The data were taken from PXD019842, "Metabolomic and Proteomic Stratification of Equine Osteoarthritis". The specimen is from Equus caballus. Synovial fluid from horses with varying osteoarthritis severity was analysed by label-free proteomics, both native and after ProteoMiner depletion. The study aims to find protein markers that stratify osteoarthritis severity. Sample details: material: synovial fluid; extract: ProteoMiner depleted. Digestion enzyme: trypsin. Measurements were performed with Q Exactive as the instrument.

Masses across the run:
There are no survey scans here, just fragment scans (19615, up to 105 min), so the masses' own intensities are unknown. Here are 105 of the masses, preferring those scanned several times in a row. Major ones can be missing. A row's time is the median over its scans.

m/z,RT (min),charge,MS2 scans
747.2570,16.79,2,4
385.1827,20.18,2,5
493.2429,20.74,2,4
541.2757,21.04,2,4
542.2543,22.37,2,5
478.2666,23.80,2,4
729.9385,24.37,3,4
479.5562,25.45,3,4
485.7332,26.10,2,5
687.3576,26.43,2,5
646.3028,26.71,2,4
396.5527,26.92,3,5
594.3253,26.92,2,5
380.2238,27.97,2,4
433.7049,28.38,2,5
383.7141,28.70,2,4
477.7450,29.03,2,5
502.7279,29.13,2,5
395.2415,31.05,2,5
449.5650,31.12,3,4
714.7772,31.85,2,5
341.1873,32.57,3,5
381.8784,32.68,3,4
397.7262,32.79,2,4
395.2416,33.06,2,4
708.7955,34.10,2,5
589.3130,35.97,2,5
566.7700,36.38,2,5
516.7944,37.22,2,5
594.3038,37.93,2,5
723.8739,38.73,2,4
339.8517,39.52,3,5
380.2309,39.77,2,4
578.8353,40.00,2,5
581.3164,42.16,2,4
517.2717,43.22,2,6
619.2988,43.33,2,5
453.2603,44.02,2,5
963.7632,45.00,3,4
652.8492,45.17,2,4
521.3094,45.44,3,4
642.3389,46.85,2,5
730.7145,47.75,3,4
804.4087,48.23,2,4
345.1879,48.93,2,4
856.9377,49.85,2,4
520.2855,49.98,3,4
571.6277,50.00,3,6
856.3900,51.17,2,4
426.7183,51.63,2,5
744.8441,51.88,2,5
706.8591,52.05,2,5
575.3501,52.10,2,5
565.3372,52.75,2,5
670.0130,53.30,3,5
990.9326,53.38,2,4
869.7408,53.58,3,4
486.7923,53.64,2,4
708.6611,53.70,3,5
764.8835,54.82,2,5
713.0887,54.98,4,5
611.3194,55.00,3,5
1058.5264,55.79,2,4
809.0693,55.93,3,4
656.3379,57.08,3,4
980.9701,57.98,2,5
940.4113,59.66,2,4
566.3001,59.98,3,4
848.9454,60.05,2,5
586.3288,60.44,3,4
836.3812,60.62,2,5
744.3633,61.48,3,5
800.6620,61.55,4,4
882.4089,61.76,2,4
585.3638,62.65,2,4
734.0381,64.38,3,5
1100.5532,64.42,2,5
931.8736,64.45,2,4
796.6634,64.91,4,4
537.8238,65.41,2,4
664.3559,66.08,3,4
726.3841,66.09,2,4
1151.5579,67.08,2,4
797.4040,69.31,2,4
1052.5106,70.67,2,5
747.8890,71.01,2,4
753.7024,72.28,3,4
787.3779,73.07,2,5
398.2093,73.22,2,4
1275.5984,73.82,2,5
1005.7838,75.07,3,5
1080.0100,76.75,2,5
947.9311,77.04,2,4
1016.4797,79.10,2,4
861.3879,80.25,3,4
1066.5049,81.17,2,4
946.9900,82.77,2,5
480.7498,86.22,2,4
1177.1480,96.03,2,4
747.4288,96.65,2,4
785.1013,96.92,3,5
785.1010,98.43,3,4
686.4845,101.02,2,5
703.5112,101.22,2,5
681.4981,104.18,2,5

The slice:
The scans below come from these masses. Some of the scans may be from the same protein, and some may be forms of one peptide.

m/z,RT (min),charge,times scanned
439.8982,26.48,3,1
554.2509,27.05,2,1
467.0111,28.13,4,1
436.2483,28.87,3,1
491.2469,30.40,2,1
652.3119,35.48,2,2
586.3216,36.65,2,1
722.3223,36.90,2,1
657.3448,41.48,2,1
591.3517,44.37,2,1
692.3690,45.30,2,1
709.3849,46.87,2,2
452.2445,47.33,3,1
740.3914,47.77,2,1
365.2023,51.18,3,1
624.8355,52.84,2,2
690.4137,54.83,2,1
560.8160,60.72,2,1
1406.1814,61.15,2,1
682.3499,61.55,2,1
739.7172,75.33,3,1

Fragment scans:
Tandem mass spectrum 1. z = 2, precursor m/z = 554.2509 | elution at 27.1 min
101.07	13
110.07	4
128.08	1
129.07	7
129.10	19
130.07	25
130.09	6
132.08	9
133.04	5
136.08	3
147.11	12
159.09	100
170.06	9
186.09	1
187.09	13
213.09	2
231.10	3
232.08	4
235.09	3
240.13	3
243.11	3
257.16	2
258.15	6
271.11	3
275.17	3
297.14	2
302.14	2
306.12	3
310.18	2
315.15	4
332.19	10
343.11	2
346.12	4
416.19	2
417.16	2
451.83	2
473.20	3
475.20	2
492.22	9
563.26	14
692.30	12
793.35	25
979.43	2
Proposed peptide: GAWTEAC[+57.0215]GQK
Chance of being right: 99%
Competing matches: none close
Peak identities: y1 = 147.11, y2 = 275.17, y3 = 332.19, y4 = 492.22, y5 = 563.26, y6 = 692.30, y7 = 793.35, y8 = 979.43, b2 = 129.07, b3 = 315.15, b4 = 416.19, y1-H2O = 129.10, y1-NH3 = 130.09, y2-H2O = 257.16, y2-NH3 = 258.15, y4-NH3 = 475.20, b3-H2O = 297.14, a2 = 101.07, GQ internal = 186.09, TE-H2O internal = 213.09, TE internal = 231.10, AC[+57.0215] internal = 232.08, TEA internal = 302.14, C[+57.0215]GQ internal = 346.12, AC[+57.0215]GQ internal = 417.16, Imm-C(cam) = 133.04, Imm-W = 159.09

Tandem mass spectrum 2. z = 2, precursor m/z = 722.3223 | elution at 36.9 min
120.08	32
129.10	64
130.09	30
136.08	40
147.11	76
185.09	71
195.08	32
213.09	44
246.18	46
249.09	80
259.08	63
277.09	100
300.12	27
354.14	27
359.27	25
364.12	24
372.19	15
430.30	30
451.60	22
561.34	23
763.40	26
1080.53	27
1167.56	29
Proposed peptide: M[+15.9949]ESSTESDMALVK
Chance of being right: 99%
Competing matches: none close
Peak identities: y1 = 147.11, y2 = 246.18, y3 = 359.27, y4 = 430.30, y5 = 561.34, y7 = 763.40, y10 = 1080.53, y11 = 1167.56, b2 = 277.09, b3 = 364.12, y1-H2O = 129.10, y1-NH3 = 130.09, b2-CH4SO = 213.09, b2-H2O = 259.08, b3-CH4SO = 300.12, a2 = 249.09

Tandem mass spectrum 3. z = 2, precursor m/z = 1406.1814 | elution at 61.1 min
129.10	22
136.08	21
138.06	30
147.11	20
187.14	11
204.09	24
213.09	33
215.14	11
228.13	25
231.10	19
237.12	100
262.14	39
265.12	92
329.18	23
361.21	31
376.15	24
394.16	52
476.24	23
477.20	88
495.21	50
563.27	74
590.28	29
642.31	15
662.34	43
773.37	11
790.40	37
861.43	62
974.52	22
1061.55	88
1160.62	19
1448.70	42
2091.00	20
Proposed peptide: TYETINPTDGSAIC[+57.0215]QVSLAQVSDVDK
Chance of being right: 99%
Competing matches: none close
Peak identities: y1 = 147.11, y2 = 262.14, y3 = 361.21, y4 = 476.24, y5 = 563.27, y6 = 662.34, y7 = 790.40, y8 = 861.43, y9 = 974.52, y10 = 1061.55, y11 = 1160.62, y13 = 1448.70, b2 = 265.12, b3 = 394.16, b4 = 495.21, y1-H2O = 129.10, y7-NH3 = 773.37, b3-H2O = 376.15, b4-H2O = 477.20, b5-H2O = 590.28, a2 = 237.12, TI-CO internal = 187.14, ET-H2O internal = 213.09, TI internal = 215.14, IN internal = 228.13, ET internal = 231.10, TIN internal = 329.18, Imm-Y = 136.08

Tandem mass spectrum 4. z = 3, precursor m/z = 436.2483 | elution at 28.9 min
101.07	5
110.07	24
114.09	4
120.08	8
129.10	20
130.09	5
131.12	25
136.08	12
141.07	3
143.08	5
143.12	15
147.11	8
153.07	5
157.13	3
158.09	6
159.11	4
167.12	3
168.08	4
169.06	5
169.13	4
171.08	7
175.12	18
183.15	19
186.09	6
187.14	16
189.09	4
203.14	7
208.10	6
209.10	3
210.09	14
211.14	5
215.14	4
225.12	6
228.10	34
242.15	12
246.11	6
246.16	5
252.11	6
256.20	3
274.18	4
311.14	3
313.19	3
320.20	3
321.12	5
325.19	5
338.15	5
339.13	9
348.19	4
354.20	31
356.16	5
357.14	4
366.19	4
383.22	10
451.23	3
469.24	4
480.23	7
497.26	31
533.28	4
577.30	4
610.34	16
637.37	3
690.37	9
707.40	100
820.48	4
Proposed peptide: IQGSTIPINHAR
Chance of being right: 99%
Competing matches: none close
Peak identities: y1 = 175.12, y2 = 246.16, y3 = 383.22, y4 = 497.26, y5 = 610.34, y6 = 707.40, y6++ = 354.20, y7 = 820.48, b2 = 242.15, y1-NH3 = 158.09, y3-NH3 = 366.19, y4-NH3 = 480.23, y6-NH3 = 690.37, b2-NH3 = 225.12, b5-H2O = 469.24, ST-H2O internal = 171.08, IP-CO internal = 183.15, QG internal = 186.09, TI-CO internal = 187.14, ST internal = 189.09, HA internal = 209.10, IP internal = 211.14, TI internal = 215.14, GST-H2O internal = 228.10, GST internal = 246.11, NH internal = 252.11, PIN internal = 325.19, PINHA internal = 533.28, Imm-Q = 101.07, Imm-H = 110.07

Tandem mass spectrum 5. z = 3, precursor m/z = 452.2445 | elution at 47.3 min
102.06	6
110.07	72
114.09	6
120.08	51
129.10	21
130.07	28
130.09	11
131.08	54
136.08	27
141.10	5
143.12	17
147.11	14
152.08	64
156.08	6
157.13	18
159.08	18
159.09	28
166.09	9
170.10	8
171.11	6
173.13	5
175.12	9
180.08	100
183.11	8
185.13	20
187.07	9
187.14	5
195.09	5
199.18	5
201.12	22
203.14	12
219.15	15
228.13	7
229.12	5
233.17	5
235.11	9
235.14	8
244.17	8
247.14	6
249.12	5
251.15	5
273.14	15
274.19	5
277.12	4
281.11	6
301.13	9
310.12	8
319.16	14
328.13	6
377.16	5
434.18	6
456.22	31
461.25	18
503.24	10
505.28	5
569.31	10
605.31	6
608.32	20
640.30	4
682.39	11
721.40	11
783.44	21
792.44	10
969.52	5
Proposed peptide: SAINWTLIHGDK
Chance of being right: 99%
Competing matches: none close
Peak identities: y1 = 147.11, y3 = 319.16, y4 = 456.22, y5 = 569.31, y6 = 682.39, y7 = 783.44, y8 = 969.52, b2 = 159.08, y1-H2O = 129.10, y1-NH3 = 130.09, a2 = 131.08, a3 = 244.17, HGD internal = 310.12, Imm-H = 110.07, Imm-W = 159.09

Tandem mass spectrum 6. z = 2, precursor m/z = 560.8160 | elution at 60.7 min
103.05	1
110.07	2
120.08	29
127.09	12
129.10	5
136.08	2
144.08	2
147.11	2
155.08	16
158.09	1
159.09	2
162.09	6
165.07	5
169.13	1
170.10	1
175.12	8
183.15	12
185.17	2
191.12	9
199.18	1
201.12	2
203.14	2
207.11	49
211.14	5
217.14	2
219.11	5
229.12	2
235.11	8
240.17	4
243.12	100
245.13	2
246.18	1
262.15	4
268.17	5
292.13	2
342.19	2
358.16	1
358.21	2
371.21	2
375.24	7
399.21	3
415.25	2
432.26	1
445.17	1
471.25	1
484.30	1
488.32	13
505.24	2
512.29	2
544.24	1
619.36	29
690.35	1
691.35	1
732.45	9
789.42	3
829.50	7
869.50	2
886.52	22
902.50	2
Proposed peptide: SFGPIMIISR
Chance of being right: 99%
Competing matches: none close
Peak identities: y1 = 175.12, y2 = 262.15, y3 = 375.24, y4 = 488.32, y5 = 619.36, y6 = 732.45, y7 = 829.50, y7++ = 415.25, y8 = 886.52, b2 = 235.11, b3 = 292.13, y1-NH3 = 158.09, y3-NH3 = 358.21, y8-NH3 = 869.50, a2 = 207.11, GP-CO internal = 127.09, GP internal = 155.08, PI-CO internal = 183.15, IS internal = 201.12, PI internal = 211.14, IM-CO internal = 217.14, IM internal = 245.13, GPI internal = 268.17, PIM internal = 342.19, GPIM internal = 399.21, Imm-F = 120.08

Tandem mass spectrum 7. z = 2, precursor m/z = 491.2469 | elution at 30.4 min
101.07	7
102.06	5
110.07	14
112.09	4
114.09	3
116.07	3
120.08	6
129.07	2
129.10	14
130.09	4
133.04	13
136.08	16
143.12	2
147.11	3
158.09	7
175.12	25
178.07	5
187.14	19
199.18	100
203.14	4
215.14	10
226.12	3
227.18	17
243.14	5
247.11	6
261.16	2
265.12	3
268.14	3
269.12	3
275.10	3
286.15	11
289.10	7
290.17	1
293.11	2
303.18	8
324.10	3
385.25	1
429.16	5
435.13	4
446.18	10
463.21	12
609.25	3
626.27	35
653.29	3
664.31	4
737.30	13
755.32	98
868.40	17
Proposed peptide: LIEYC[+57.0215]QR
Chance of being right: 99%
Competing matches: none close
Peak identities: y1 = 175.12, y2 = 303.18, y3 = 463.21, y4 = 626.27, y5 = 755.32, y6 = 868.40, b2 = 227.18, y1-NH3 = 158.09, y2-NH3 = 286.15, y3-NH3 = 446.18, y4-NH3 = 609.25, y5-H2O = 737.30, a2 = 199.18, IE-CO internal = 215.14, IE internal = 243.14, EY-CO internal = 265.12, EY-H2O internal = 275.10, C[+57.0215]Q internal = 289.10, EY internal = 293.11, YC[+57.0215] internal = 324.10, Imm-Q = 101.07, Imm-E = 102.06, Imm-R-NH3 = 112.09, Imm-C(cam) = 133.04, Imm-Y = 136.08

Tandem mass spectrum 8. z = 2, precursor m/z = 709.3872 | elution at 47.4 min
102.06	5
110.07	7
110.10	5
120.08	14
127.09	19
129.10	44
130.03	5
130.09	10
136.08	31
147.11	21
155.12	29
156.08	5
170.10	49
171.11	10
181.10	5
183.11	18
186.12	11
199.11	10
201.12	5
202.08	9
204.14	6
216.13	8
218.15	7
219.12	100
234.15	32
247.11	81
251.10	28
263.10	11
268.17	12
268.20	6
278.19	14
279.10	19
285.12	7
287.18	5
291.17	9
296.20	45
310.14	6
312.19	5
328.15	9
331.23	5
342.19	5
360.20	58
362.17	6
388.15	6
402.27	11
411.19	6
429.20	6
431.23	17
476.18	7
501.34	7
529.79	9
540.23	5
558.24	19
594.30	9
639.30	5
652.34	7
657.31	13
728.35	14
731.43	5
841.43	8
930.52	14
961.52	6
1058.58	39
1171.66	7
Proposed peptide: M[+15.9949]VLPTETEVALAK
Chance of being right: 99%
Competing matches: none close
Peak identities: y1 = 147.11, y2 = 218.15, y3 = 331.23, y4 = 402.27, y5 = 501.34, y7 = 731.43, y9 = 961.52, y10 = 1058.58, y10++ = 529.79, y11 = 1171.66, b2 = 247.11, b3 = 360.20, y1-H2O = 129.10, y1-NH3 = 130.09, y2-NH3 = 201.12, b2-CH4SO = 183.11, b3-CH4SO = 296.20, b3-H2O = 342.19, a2 = 219.12, PTE-H2O internal = 310.14, LPT internal = 312.19, PTE internal = 328.15, PTET internal = 429.20, PTETE internal = 558.24, PTETEV internal = 657.31, Imm-E = 102.06

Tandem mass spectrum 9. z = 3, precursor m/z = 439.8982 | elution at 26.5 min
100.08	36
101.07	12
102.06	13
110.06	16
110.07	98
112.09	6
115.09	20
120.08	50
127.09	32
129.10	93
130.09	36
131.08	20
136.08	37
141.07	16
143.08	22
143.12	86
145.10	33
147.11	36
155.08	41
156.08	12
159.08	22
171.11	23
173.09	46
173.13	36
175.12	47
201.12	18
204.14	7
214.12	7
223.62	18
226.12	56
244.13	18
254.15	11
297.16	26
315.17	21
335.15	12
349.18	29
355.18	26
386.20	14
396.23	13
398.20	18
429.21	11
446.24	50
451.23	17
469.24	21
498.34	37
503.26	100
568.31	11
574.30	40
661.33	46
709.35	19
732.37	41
Proposed peptide: ATAAATVASAGPSSR
Chance of being right: 99%
Competing matches: none close
Peak identities: y1 = 175.12, y3 = 349.18, y4 = 446.24, y4++ = 223.62, y5 = 503.26, y6 = 574.30, y7 = 661.33, y8 = 732.37, b2 = 173.09, b3 = 244.13, b4 = 315.17, b5 = 386.20, y4-NH3 = 429.21, b2-H2O = 155.08, b3-H2O = 226.12, b4-H2O = 297.16, b6-H2O = 469.24, b7-H2O = 568.31, a2 = 145.10, AA-CO internal = 115.09, AS-CO internal = 131.08, AS-H2O internal = 141.07, AA internal = 143.08, VA-CO internal = 143.12, AS internal = 159.08, VA internal = 171.11, TV-CO internal = 173.13, TV internal = 201.12, AAA internal = 214.12, Imm-R-NH3 = 112.09

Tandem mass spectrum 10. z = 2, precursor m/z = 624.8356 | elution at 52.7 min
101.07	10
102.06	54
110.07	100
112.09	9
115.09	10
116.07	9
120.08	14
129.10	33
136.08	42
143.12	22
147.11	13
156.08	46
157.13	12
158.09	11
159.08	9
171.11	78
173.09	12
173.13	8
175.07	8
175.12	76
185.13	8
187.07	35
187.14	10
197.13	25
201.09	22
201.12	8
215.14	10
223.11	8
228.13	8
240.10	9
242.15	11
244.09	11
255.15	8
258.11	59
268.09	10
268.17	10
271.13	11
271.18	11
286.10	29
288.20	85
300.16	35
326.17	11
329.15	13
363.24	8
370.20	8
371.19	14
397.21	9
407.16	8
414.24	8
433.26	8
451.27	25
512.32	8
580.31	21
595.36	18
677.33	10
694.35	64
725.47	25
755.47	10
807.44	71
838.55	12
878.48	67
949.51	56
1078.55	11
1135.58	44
Proposed peptide: LGEAALNEYLR
Chance of being right: 99%
Competing matches: none close
Peak identities: y1 = 175.12, y2 = 288.20, y3 = 451.27, y4 = 580.31, y5 = 694.35, y6 = 807.44, y7 = 878.48, y8 = 949.51, y9 = 1078.55, y10 = 1135.58, b2 = 171.11, b3 = 300.16, b4 = 371.19, y1-NH3 = 158.09, y2-NH3 = 271.18, y3-H2O = 433.26, y5-NH3 = 677.33, a2 = 143.12, AL-CO internal = 157.13, GE-CO internal = 159.08, EA-CO internal = 173.09, AL internal = 185.13, GE internal = 187.07, EA internal = 201.09, LN internal = 228.13, GEA-H2O internal = 240.10, NE internal = 244.09, GEA internal = 258.11, GEAA internal = 329.15, NEY internal = 407.16, Imm-E = 102.06, Imm-R-NH3 = 112.09, Imm-Y = 136.08

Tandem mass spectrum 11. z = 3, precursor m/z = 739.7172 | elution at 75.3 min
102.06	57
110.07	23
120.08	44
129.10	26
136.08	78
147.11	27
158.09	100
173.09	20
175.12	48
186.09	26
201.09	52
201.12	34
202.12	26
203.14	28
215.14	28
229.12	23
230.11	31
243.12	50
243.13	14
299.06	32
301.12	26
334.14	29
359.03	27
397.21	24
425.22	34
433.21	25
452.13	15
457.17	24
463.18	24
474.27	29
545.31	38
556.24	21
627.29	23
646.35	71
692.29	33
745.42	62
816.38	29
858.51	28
Proposed peptide: [+57.0215]-GADSSVLELTEAELVTAEAVR
Chance of being right: 35%
Competing matches: none close
Peak identities: y1 = 175.12, y4 = 474.27, y5 = 545.31, y6 = 646.35, y7 = 745.42, y8 = 858.51, b2 = 186.09, b3 = 301.12, b8 = 816.38, b5-H2O = 457.17, b6-H2O = 556.24, a2 = 158.09, Imm-E = 102.06

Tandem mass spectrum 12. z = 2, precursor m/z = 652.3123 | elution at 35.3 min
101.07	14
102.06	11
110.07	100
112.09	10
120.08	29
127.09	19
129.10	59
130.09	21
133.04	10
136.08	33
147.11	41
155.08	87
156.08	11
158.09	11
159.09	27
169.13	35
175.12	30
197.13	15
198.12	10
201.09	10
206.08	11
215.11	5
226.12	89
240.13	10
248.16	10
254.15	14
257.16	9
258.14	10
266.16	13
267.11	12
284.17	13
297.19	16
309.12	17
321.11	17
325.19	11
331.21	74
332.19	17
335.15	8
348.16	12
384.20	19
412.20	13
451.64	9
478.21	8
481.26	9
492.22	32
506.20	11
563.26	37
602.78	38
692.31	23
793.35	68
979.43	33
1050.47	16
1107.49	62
Against scan 1, the neutral mass is about 196.12 Da heavier. The peaks in common include scan 1's y1, y3, y4, y5, y6, y7 and y8. Moved by the same mass: that scan's b2 to 325.19 (b4 here).
Proposed peptide: VPGAWTEAC[+57.0215]GQK
Chance of being right: 99%
Competing matches: none close
Peak identities: y1 = 147.11, y3 = 332.19, y4 = 492.22, y5 = 563.26, y6 = 692.31, y7 = 793.35, y8 = 979.43, y9 = 1050.47, y10 = 1107.49, y11++ = 602.78, b2 = 197.13, b3 = 254.15, b4 = 325.19, y1-H2O = 129.10, y1-NH3 = 130.09, y2-H2O = 257.16, y2-NH3 = 258.14, a2 = 169.13, a4 = 297.19, PGA internal = 226.12, PGAW internal = 412.20, Imm-Q = 101.07, Imm-E = 102.06, Imm-C(cam) = 133.04, Imm-W = 159.09

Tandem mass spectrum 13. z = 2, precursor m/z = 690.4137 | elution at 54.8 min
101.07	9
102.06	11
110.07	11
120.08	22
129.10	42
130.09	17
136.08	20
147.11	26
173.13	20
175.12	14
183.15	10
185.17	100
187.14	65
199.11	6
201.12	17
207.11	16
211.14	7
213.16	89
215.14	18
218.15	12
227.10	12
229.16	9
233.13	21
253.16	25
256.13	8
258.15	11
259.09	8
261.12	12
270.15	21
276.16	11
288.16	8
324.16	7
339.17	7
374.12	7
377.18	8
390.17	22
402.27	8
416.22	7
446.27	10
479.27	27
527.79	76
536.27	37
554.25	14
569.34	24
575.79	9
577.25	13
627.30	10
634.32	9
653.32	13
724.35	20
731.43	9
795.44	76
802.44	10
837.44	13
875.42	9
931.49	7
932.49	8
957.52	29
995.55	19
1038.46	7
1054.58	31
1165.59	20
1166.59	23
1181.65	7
Proposed peptide: VLLPPETEVALAK
Chance of being right: 99%
Competing matches: none close
Peak identities: y1 = 147.11, y2 = 218.15, y4 = 402.27, y7 = 731.43, y9 = 957.52, y9++ = 479.27, y10 = 1054.58, y10++ = 527.79, b2 = 213.16, y1-H2O = 129.10, y1-NH3 = 130.09, y2-NH3 = 201.12, a2 = 185.17, PPE internal = 324.16, PPETE internal = 554.25, PETEVA internal = 627.30, PPETEV internal = 653.32, Imm-E = 102.06

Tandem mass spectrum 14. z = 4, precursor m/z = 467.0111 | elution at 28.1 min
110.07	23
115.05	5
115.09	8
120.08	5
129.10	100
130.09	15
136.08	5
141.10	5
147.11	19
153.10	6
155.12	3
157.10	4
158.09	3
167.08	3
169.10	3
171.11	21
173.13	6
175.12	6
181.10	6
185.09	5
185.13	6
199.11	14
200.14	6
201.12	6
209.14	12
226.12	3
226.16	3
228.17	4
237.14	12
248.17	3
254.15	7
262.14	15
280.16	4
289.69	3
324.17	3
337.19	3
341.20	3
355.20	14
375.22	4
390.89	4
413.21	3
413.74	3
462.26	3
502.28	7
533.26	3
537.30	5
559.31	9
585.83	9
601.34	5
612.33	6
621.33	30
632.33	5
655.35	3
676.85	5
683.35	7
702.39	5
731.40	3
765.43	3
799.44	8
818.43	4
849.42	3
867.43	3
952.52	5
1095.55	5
Proposed peptide: VKPTPTPSRPSGTPSLDK
Chance of being right: 90%
Competing matches: none close
Peak identities: y1 = 147.11, y2 = 262.14, y3 = 375.22, y4 = 462.26, y5 = 559.31, y5++ = 280.16, y12++ = 621.33, b2 = 228.17, b14++ = 702.39, y1-H2O = 129.10, y1-NH3 = 130.09, y12-H2O++ = 612.33, PSR internal = 341.20, PSLD internal = 413.21

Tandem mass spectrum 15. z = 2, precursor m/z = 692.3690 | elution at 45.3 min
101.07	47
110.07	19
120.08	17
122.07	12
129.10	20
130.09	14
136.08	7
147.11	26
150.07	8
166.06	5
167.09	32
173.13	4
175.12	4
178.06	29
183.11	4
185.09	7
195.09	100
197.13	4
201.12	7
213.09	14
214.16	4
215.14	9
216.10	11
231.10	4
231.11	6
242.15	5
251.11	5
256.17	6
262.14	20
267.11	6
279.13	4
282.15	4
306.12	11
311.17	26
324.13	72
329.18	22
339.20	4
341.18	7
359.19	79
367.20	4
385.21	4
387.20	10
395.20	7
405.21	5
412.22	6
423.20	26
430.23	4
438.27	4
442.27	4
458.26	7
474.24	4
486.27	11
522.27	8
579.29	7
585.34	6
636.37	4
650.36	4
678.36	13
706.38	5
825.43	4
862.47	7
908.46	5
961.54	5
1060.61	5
Proposed peptide: GHEVVGVFTVPDK
Chance of being right: 99%
Competing matches: none close
Peak identities: y1 = 147.11, y2 = 262.14, y3 = 359.19, y4 = 458.26, y6 = 706.38, y8 = 862.47, y9 = 961.54, y10 = 1060.61, b2 = 195.09, b3 = 324.13, b4 = 423.20, b5 = 522.27, b6 = 579.29, b7 = 678.36, b8 = 825.43, y1-H2O = 129.10, y1-NH3 = 130.09, y3-H2O = 341.18, b3-H2O = 306.12, b9-H2O = 908.46, a2 = 167.09, a4 = 395.20, a7 = 650.36, TV-CO internal = 173.13, TV-H2O internal = 183.11, PD-CO internal = 185.09, VP internal = 197.13, TV internal = 201.12, PD internal = 213.09, VVG internal = 256.17, HE internal = 267.11, EVVG internal = 385.21, GVFT internal = 405.21, Imm-H = 110.07, Imm-F = 120.08

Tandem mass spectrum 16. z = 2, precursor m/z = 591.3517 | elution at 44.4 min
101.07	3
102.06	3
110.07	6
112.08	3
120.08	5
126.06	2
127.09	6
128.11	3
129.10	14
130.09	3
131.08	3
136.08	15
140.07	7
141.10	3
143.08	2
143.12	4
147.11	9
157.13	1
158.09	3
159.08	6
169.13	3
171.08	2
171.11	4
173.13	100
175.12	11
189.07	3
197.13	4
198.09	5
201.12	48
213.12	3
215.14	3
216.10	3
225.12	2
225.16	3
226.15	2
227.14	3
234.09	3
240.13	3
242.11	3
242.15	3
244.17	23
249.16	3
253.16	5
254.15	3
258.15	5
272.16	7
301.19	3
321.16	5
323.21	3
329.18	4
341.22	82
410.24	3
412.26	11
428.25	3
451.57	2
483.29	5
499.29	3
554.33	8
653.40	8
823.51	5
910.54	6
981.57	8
Proposed peptide: SLASGLVAAAPPK
Chance of being right: 99%
Competing matches: none close
Peak identities: y1 = 147.11, y2 = 244.17, y3 = 341.22, y4 = 412.26, y5 = 483.29, y6 = 554.33, y7 = 653.40, y9 = 823.51, y10 = 910.54, y11 = 981.57, b2 = 201.12, b3 = 272.16, y1-H2O = 129.10, y1-NH3 = 130.09, y2-H2O = 226.15, y2-NH3 = 227.14, y3-H2O = 323.21, b3-H2O = 254.15, a2 = 173.13, AS-CO internal = 131.08, AA internal = 143.08, GL-CO internal = 143.12, AS internal = 159.08, GL internal = 171.11, ASG-H2O internal = 198.09, ASG internal = 216.10, AAP internal = 240.13, VAA internal = 242.15, SGL internal = 258.15, LASG internal = 329.18

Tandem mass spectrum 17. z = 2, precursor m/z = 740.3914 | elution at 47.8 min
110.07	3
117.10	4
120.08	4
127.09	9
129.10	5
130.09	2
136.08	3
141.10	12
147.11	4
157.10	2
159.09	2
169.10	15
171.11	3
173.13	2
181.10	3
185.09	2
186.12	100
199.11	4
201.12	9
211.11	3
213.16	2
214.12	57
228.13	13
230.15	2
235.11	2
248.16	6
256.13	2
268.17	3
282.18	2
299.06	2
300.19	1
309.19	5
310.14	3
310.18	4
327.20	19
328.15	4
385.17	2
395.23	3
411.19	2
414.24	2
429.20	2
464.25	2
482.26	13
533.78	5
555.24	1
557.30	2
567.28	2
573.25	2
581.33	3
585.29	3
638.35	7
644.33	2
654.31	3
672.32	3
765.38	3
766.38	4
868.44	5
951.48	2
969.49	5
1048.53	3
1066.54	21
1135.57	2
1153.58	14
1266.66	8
Proposed peptide: NVLSPTETGVSFTK
Chance of being right: 99%
Competing matches: none close
Peak identities: y1 = 147.11, y2 = 248.16, y3 = 395.23, y4 = 482.26, y5 = 581.33, y6 = 638.35, y8 = 868.44, y9 = 969.49, y10 = 1066.54, y10++ = 533.78, y11 = 1153.58, y12 = 1266.66, b2 = 214.12, b3 = 327.20, b4 = 414.24, y1-H2O = 129.10, y1-NH3 = 130.09, y2-H2O = 230.15, y4-H2O = 464.25, y9-H2O = 951.48, y10-H2O = 1048.53, y11-H2O = 1135.57, b3-H2O = 309.19, b3-NH3 = 310.18, a2 = 186.12, GV internal = 157.10, PT-CO internal = 171.11, LS-CO internal = 173.13, PT-H2O internal = 181.10, SP internal = 185.09, PT internal = 199.11, LS internal = 201.12, VL internal = 213.16, SF internal = 235.11, VLS-H2O internal = 282.18, VLS internal = 300.19, PTE-H2O internal = 310.14, PTE internal = 328.15, PTET internal = 429.20, PTETGV internal = 585.29, Imm-F = 120.08

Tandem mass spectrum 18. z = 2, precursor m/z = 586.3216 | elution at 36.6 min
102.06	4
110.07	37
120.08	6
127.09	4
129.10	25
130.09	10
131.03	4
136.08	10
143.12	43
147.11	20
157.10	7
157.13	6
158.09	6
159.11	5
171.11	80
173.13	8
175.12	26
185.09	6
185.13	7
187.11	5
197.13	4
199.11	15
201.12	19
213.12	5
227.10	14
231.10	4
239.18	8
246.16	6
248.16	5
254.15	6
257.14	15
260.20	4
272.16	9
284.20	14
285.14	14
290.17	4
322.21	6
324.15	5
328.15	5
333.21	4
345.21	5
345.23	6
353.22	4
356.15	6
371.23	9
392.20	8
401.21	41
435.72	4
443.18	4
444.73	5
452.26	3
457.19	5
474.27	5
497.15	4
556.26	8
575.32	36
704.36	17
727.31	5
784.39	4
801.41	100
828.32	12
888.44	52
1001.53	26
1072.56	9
Proposed peptide: VALSPETEVAR
Chance of being right: 99%
Competing matches: none close
Peak identities: y1 = 175.12, y2 = 246.16, y3 = 345.23, y4 = 474.27, y5 = 575.32, y6 = 704.36, y7 = 801.41, y7++ = 401.21, y8 = 888.44, y8++ = 444.73, y9 = 1001.53, y10 = 1072.56, b2 = 171.11, b3 = 284.20, b4 = 371.23, y1-NH3 = 158.09, y7-NH3 = 784.39, y7-H2O++ = 392.20, y8-H2O++ = 435.72, b4-H2O = 353.22, a2 = 143.12, SP-CO internal = 157.10, AL-CO internal = 157.13, LS-CO internal = 173.13, SP internal = 185.09, AL internal = 185.13, PE-CO internal = 199.11, LS internal = 201.12, PE internal = 227.10, ET internal = 231.10, ALS-H2O internal = 254.15, ALS internal = 272.16, PET internal = 328.15, PETE internal = 457.19, PETEV internal = 556.26, Imm-E = 102.06

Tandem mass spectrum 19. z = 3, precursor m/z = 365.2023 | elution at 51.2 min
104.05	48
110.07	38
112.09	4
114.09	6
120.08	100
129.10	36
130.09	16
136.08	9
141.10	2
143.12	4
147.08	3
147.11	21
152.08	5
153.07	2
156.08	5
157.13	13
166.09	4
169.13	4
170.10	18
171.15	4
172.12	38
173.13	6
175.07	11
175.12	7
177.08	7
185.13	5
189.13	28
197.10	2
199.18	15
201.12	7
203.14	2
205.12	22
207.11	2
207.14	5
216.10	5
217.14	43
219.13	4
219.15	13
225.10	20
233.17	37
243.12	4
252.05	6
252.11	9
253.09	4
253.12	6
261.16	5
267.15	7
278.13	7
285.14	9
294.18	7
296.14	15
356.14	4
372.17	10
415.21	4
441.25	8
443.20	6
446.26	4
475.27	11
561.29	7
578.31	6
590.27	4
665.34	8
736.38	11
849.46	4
Proposed peptide: MILASHFFK
Chance of being right: 99%
Competing matches: none close
Peak identities: y1 = 147.11, y2 = 294.18, y3 = 441.25, y4 = 578.31, y5 = 665.34, y6 = 736.38, y7 = 849.46, y1-H2O = 129.10, y1-NH3 = 130.09, y4-NH3 = 561.29, a2 = 217.14, ASH-H2O internal = 278.13, ASH internal = 296.14, SHF internal = 372.17, ASHF internal = 443.20, Imm-M = 104.05, Imm-H = 110.07, Imm-F = 120.08

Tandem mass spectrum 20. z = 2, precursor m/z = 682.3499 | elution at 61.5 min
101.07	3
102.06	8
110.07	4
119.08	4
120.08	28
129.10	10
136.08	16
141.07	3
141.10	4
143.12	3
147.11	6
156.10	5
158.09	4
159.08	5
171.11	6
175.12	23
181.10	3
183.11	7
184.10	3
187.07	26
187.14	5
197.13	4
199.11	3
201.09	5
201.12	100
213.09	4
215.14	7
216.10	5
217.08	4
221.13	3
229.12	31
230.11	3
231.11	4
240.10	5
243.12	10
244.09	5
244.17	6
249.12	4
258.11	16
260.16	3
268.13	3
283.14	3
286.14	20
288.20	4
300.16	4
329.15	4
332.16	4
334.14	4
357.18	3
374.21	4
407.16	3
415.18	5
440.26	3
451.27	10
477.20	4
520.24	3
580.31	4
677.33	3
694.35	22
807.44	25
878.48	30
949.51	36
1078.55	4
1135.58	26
Against scan 10, the neutral mass is about 115.03 Da heavier. Recurring here: scan 10's y3, y4, y5, y6, y7, y8, y9 and y10. Moved by the same mass: that scan's b2 to 286.14 (b3 here), b3 to 415.18 (b4 here).
Proposed peptide: DLGEAALNEYLR
Chance of being right: 99%
Competing matches: none close
Peak identities: y1 = 175.12, y2 = 288.20, y3 = 451.27, y4 = 580.31, y5 = 694.35, y6 = 807.44, y7 = 878.48, y8 = 949.51, y9 = 1078.55, y10 = 1135.58, b2 = 229.12, b3 = 286.14, b4 = 415.18, y1-NH3 = 158.09, y5-NH3 = 677.33, b3-H2O = 268.13, a2 = 201.12, LG-CO internal = 143.12, GE-CO internal = 159.08, LG internal = 171.11, GE internal = 187.07, EA internal = 201.09, NE-CO internal = 216.10, GEA-H2O internal = 240.10, NE internal = 244.09, GEA internal = 258.11, LGE internal = 300.16, GEAA internal = 329.15, LNE internal = 357.18, NEY internal = 407.16, LNEY internal = 520.24, Imm-E = 102.06, Imm-Y = 136.08

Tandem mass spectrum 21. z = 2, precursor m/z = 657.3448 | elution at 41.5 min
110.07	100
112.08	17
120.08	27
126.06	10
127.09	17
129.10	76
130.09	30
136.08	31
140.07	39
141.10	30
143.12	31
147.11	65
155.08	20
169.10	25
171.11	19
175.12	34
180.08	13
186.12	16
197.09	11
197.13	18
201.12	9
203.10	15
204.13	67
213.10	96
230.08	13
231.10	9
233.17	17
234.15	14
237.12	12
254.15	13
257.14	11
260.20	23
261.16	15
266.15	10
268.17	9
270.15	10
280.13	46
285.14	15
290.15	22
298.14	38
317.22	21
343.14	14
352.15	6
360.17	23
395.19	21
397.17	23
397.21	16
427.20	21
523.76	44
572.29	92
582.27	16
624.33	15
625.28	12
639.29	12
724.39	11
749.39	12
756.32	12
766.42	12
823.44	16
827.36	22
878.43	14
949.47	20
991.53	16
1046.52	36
Proposed peptide: VAPPAETEMALGK
Chance of being right: 99%
Competing matches: none close
Peak identities: y1 = 147.11, y2 = 204.13, y3 = 317.22, y7 = 749.39, y8 = 878.43, y9 = 949.47, y10 = 1046.52, y10++ = 523.76, y11++ = 572.29, b2 = 171.11, b3 = 268.17, y1-H2O = 129.10, y1-NH3 = 130.09, y2-H2O = 186.12, a2 = 143.12, APP internal = 266.15, PAE-H2O internal = 280.13, PAE internal = 298.14, PPAE internal = 395.19, PPAETE internal = 625.28

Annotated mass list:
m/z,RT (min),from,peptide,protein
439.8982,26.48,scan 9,ATAAATVASAGPSSR,MAP4
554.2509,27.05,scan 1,GAWTEAC[+57.0215]GQK,ALDH1L1
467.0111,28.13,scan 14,VKPTPTPSRPSGTPSLDK,MAP4
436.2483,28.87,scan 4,IQGSTIPINHAR,ALDH1L1
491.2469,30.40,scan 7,LIEYC[+57.0215]QR,ALDH1L1
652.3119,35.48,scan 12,VPGAWTEAC[+57.0215]GQK,ALDH1L1
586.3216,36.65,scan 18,VALSPETEVAR,MAP4
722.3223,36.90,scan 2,M[+15.9949]ESSTESDMALVK,MAP4
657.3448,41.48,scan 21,VAPPAETEMALGK,MAP4
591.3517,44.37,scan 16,SLASGLVAAAPPK,MAP4
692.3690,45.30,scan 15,GHEVVGVFTVPDK,ALDH1L1
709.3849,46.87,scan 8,M[+15.9949]VLPTETEVALAK,MAP4
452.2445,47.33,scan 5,SAINWTLIHGDK,ALDH1L1
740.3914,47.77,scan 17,NVLSPTETGVSFTK,MAP4
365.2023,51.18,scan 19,MILASHFFK,ALDH1L1
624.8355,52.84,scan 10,LGEAALNEYLR,ALDH1L1
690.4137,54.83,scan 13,VLLPPETEVALAK,MAP4
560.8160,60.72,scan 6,SFGPIMIISR,ALDH1L1
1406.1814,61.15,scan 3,TYETINPTDGSAIC[+57.0215]QVSLAQVSDVDK,ALDH1L1
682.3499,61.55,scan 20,DLGEAALNEYLR,ALDH1L1
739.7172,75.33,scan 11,[+57.0215]-GADSSVLELTEAELVTAEAVR (only a guess),"ALDH1L1, if the peptide is right"

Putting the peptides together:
- Scans 1, 3, 4, 5, 6, 7, 10, 12, 15, 19 and 20: 11 peptides of 10-formyltetrahydrofolate dehydrogenase (ALDH1L1, H9H007). These scans cover residues 23-35, 117-128, 230-241, 311-319, 450-475, 552-563, 770-776, 817-826 and 895-906 of its 914 residues. Scan 11 may belong here too.
- Scans 2, 8, 9, 13, 14, 16, 17, 18 and 21: 9 peptides of Microtubule-associated protein (MAP4, A0A3Q2LJQ0). These scans cover residues 290-302, 317-330, 332-344, 464-476, 478-488, 492-504, 1810-1822, 1879-1893 and 1958-1975 of its 2221 residues.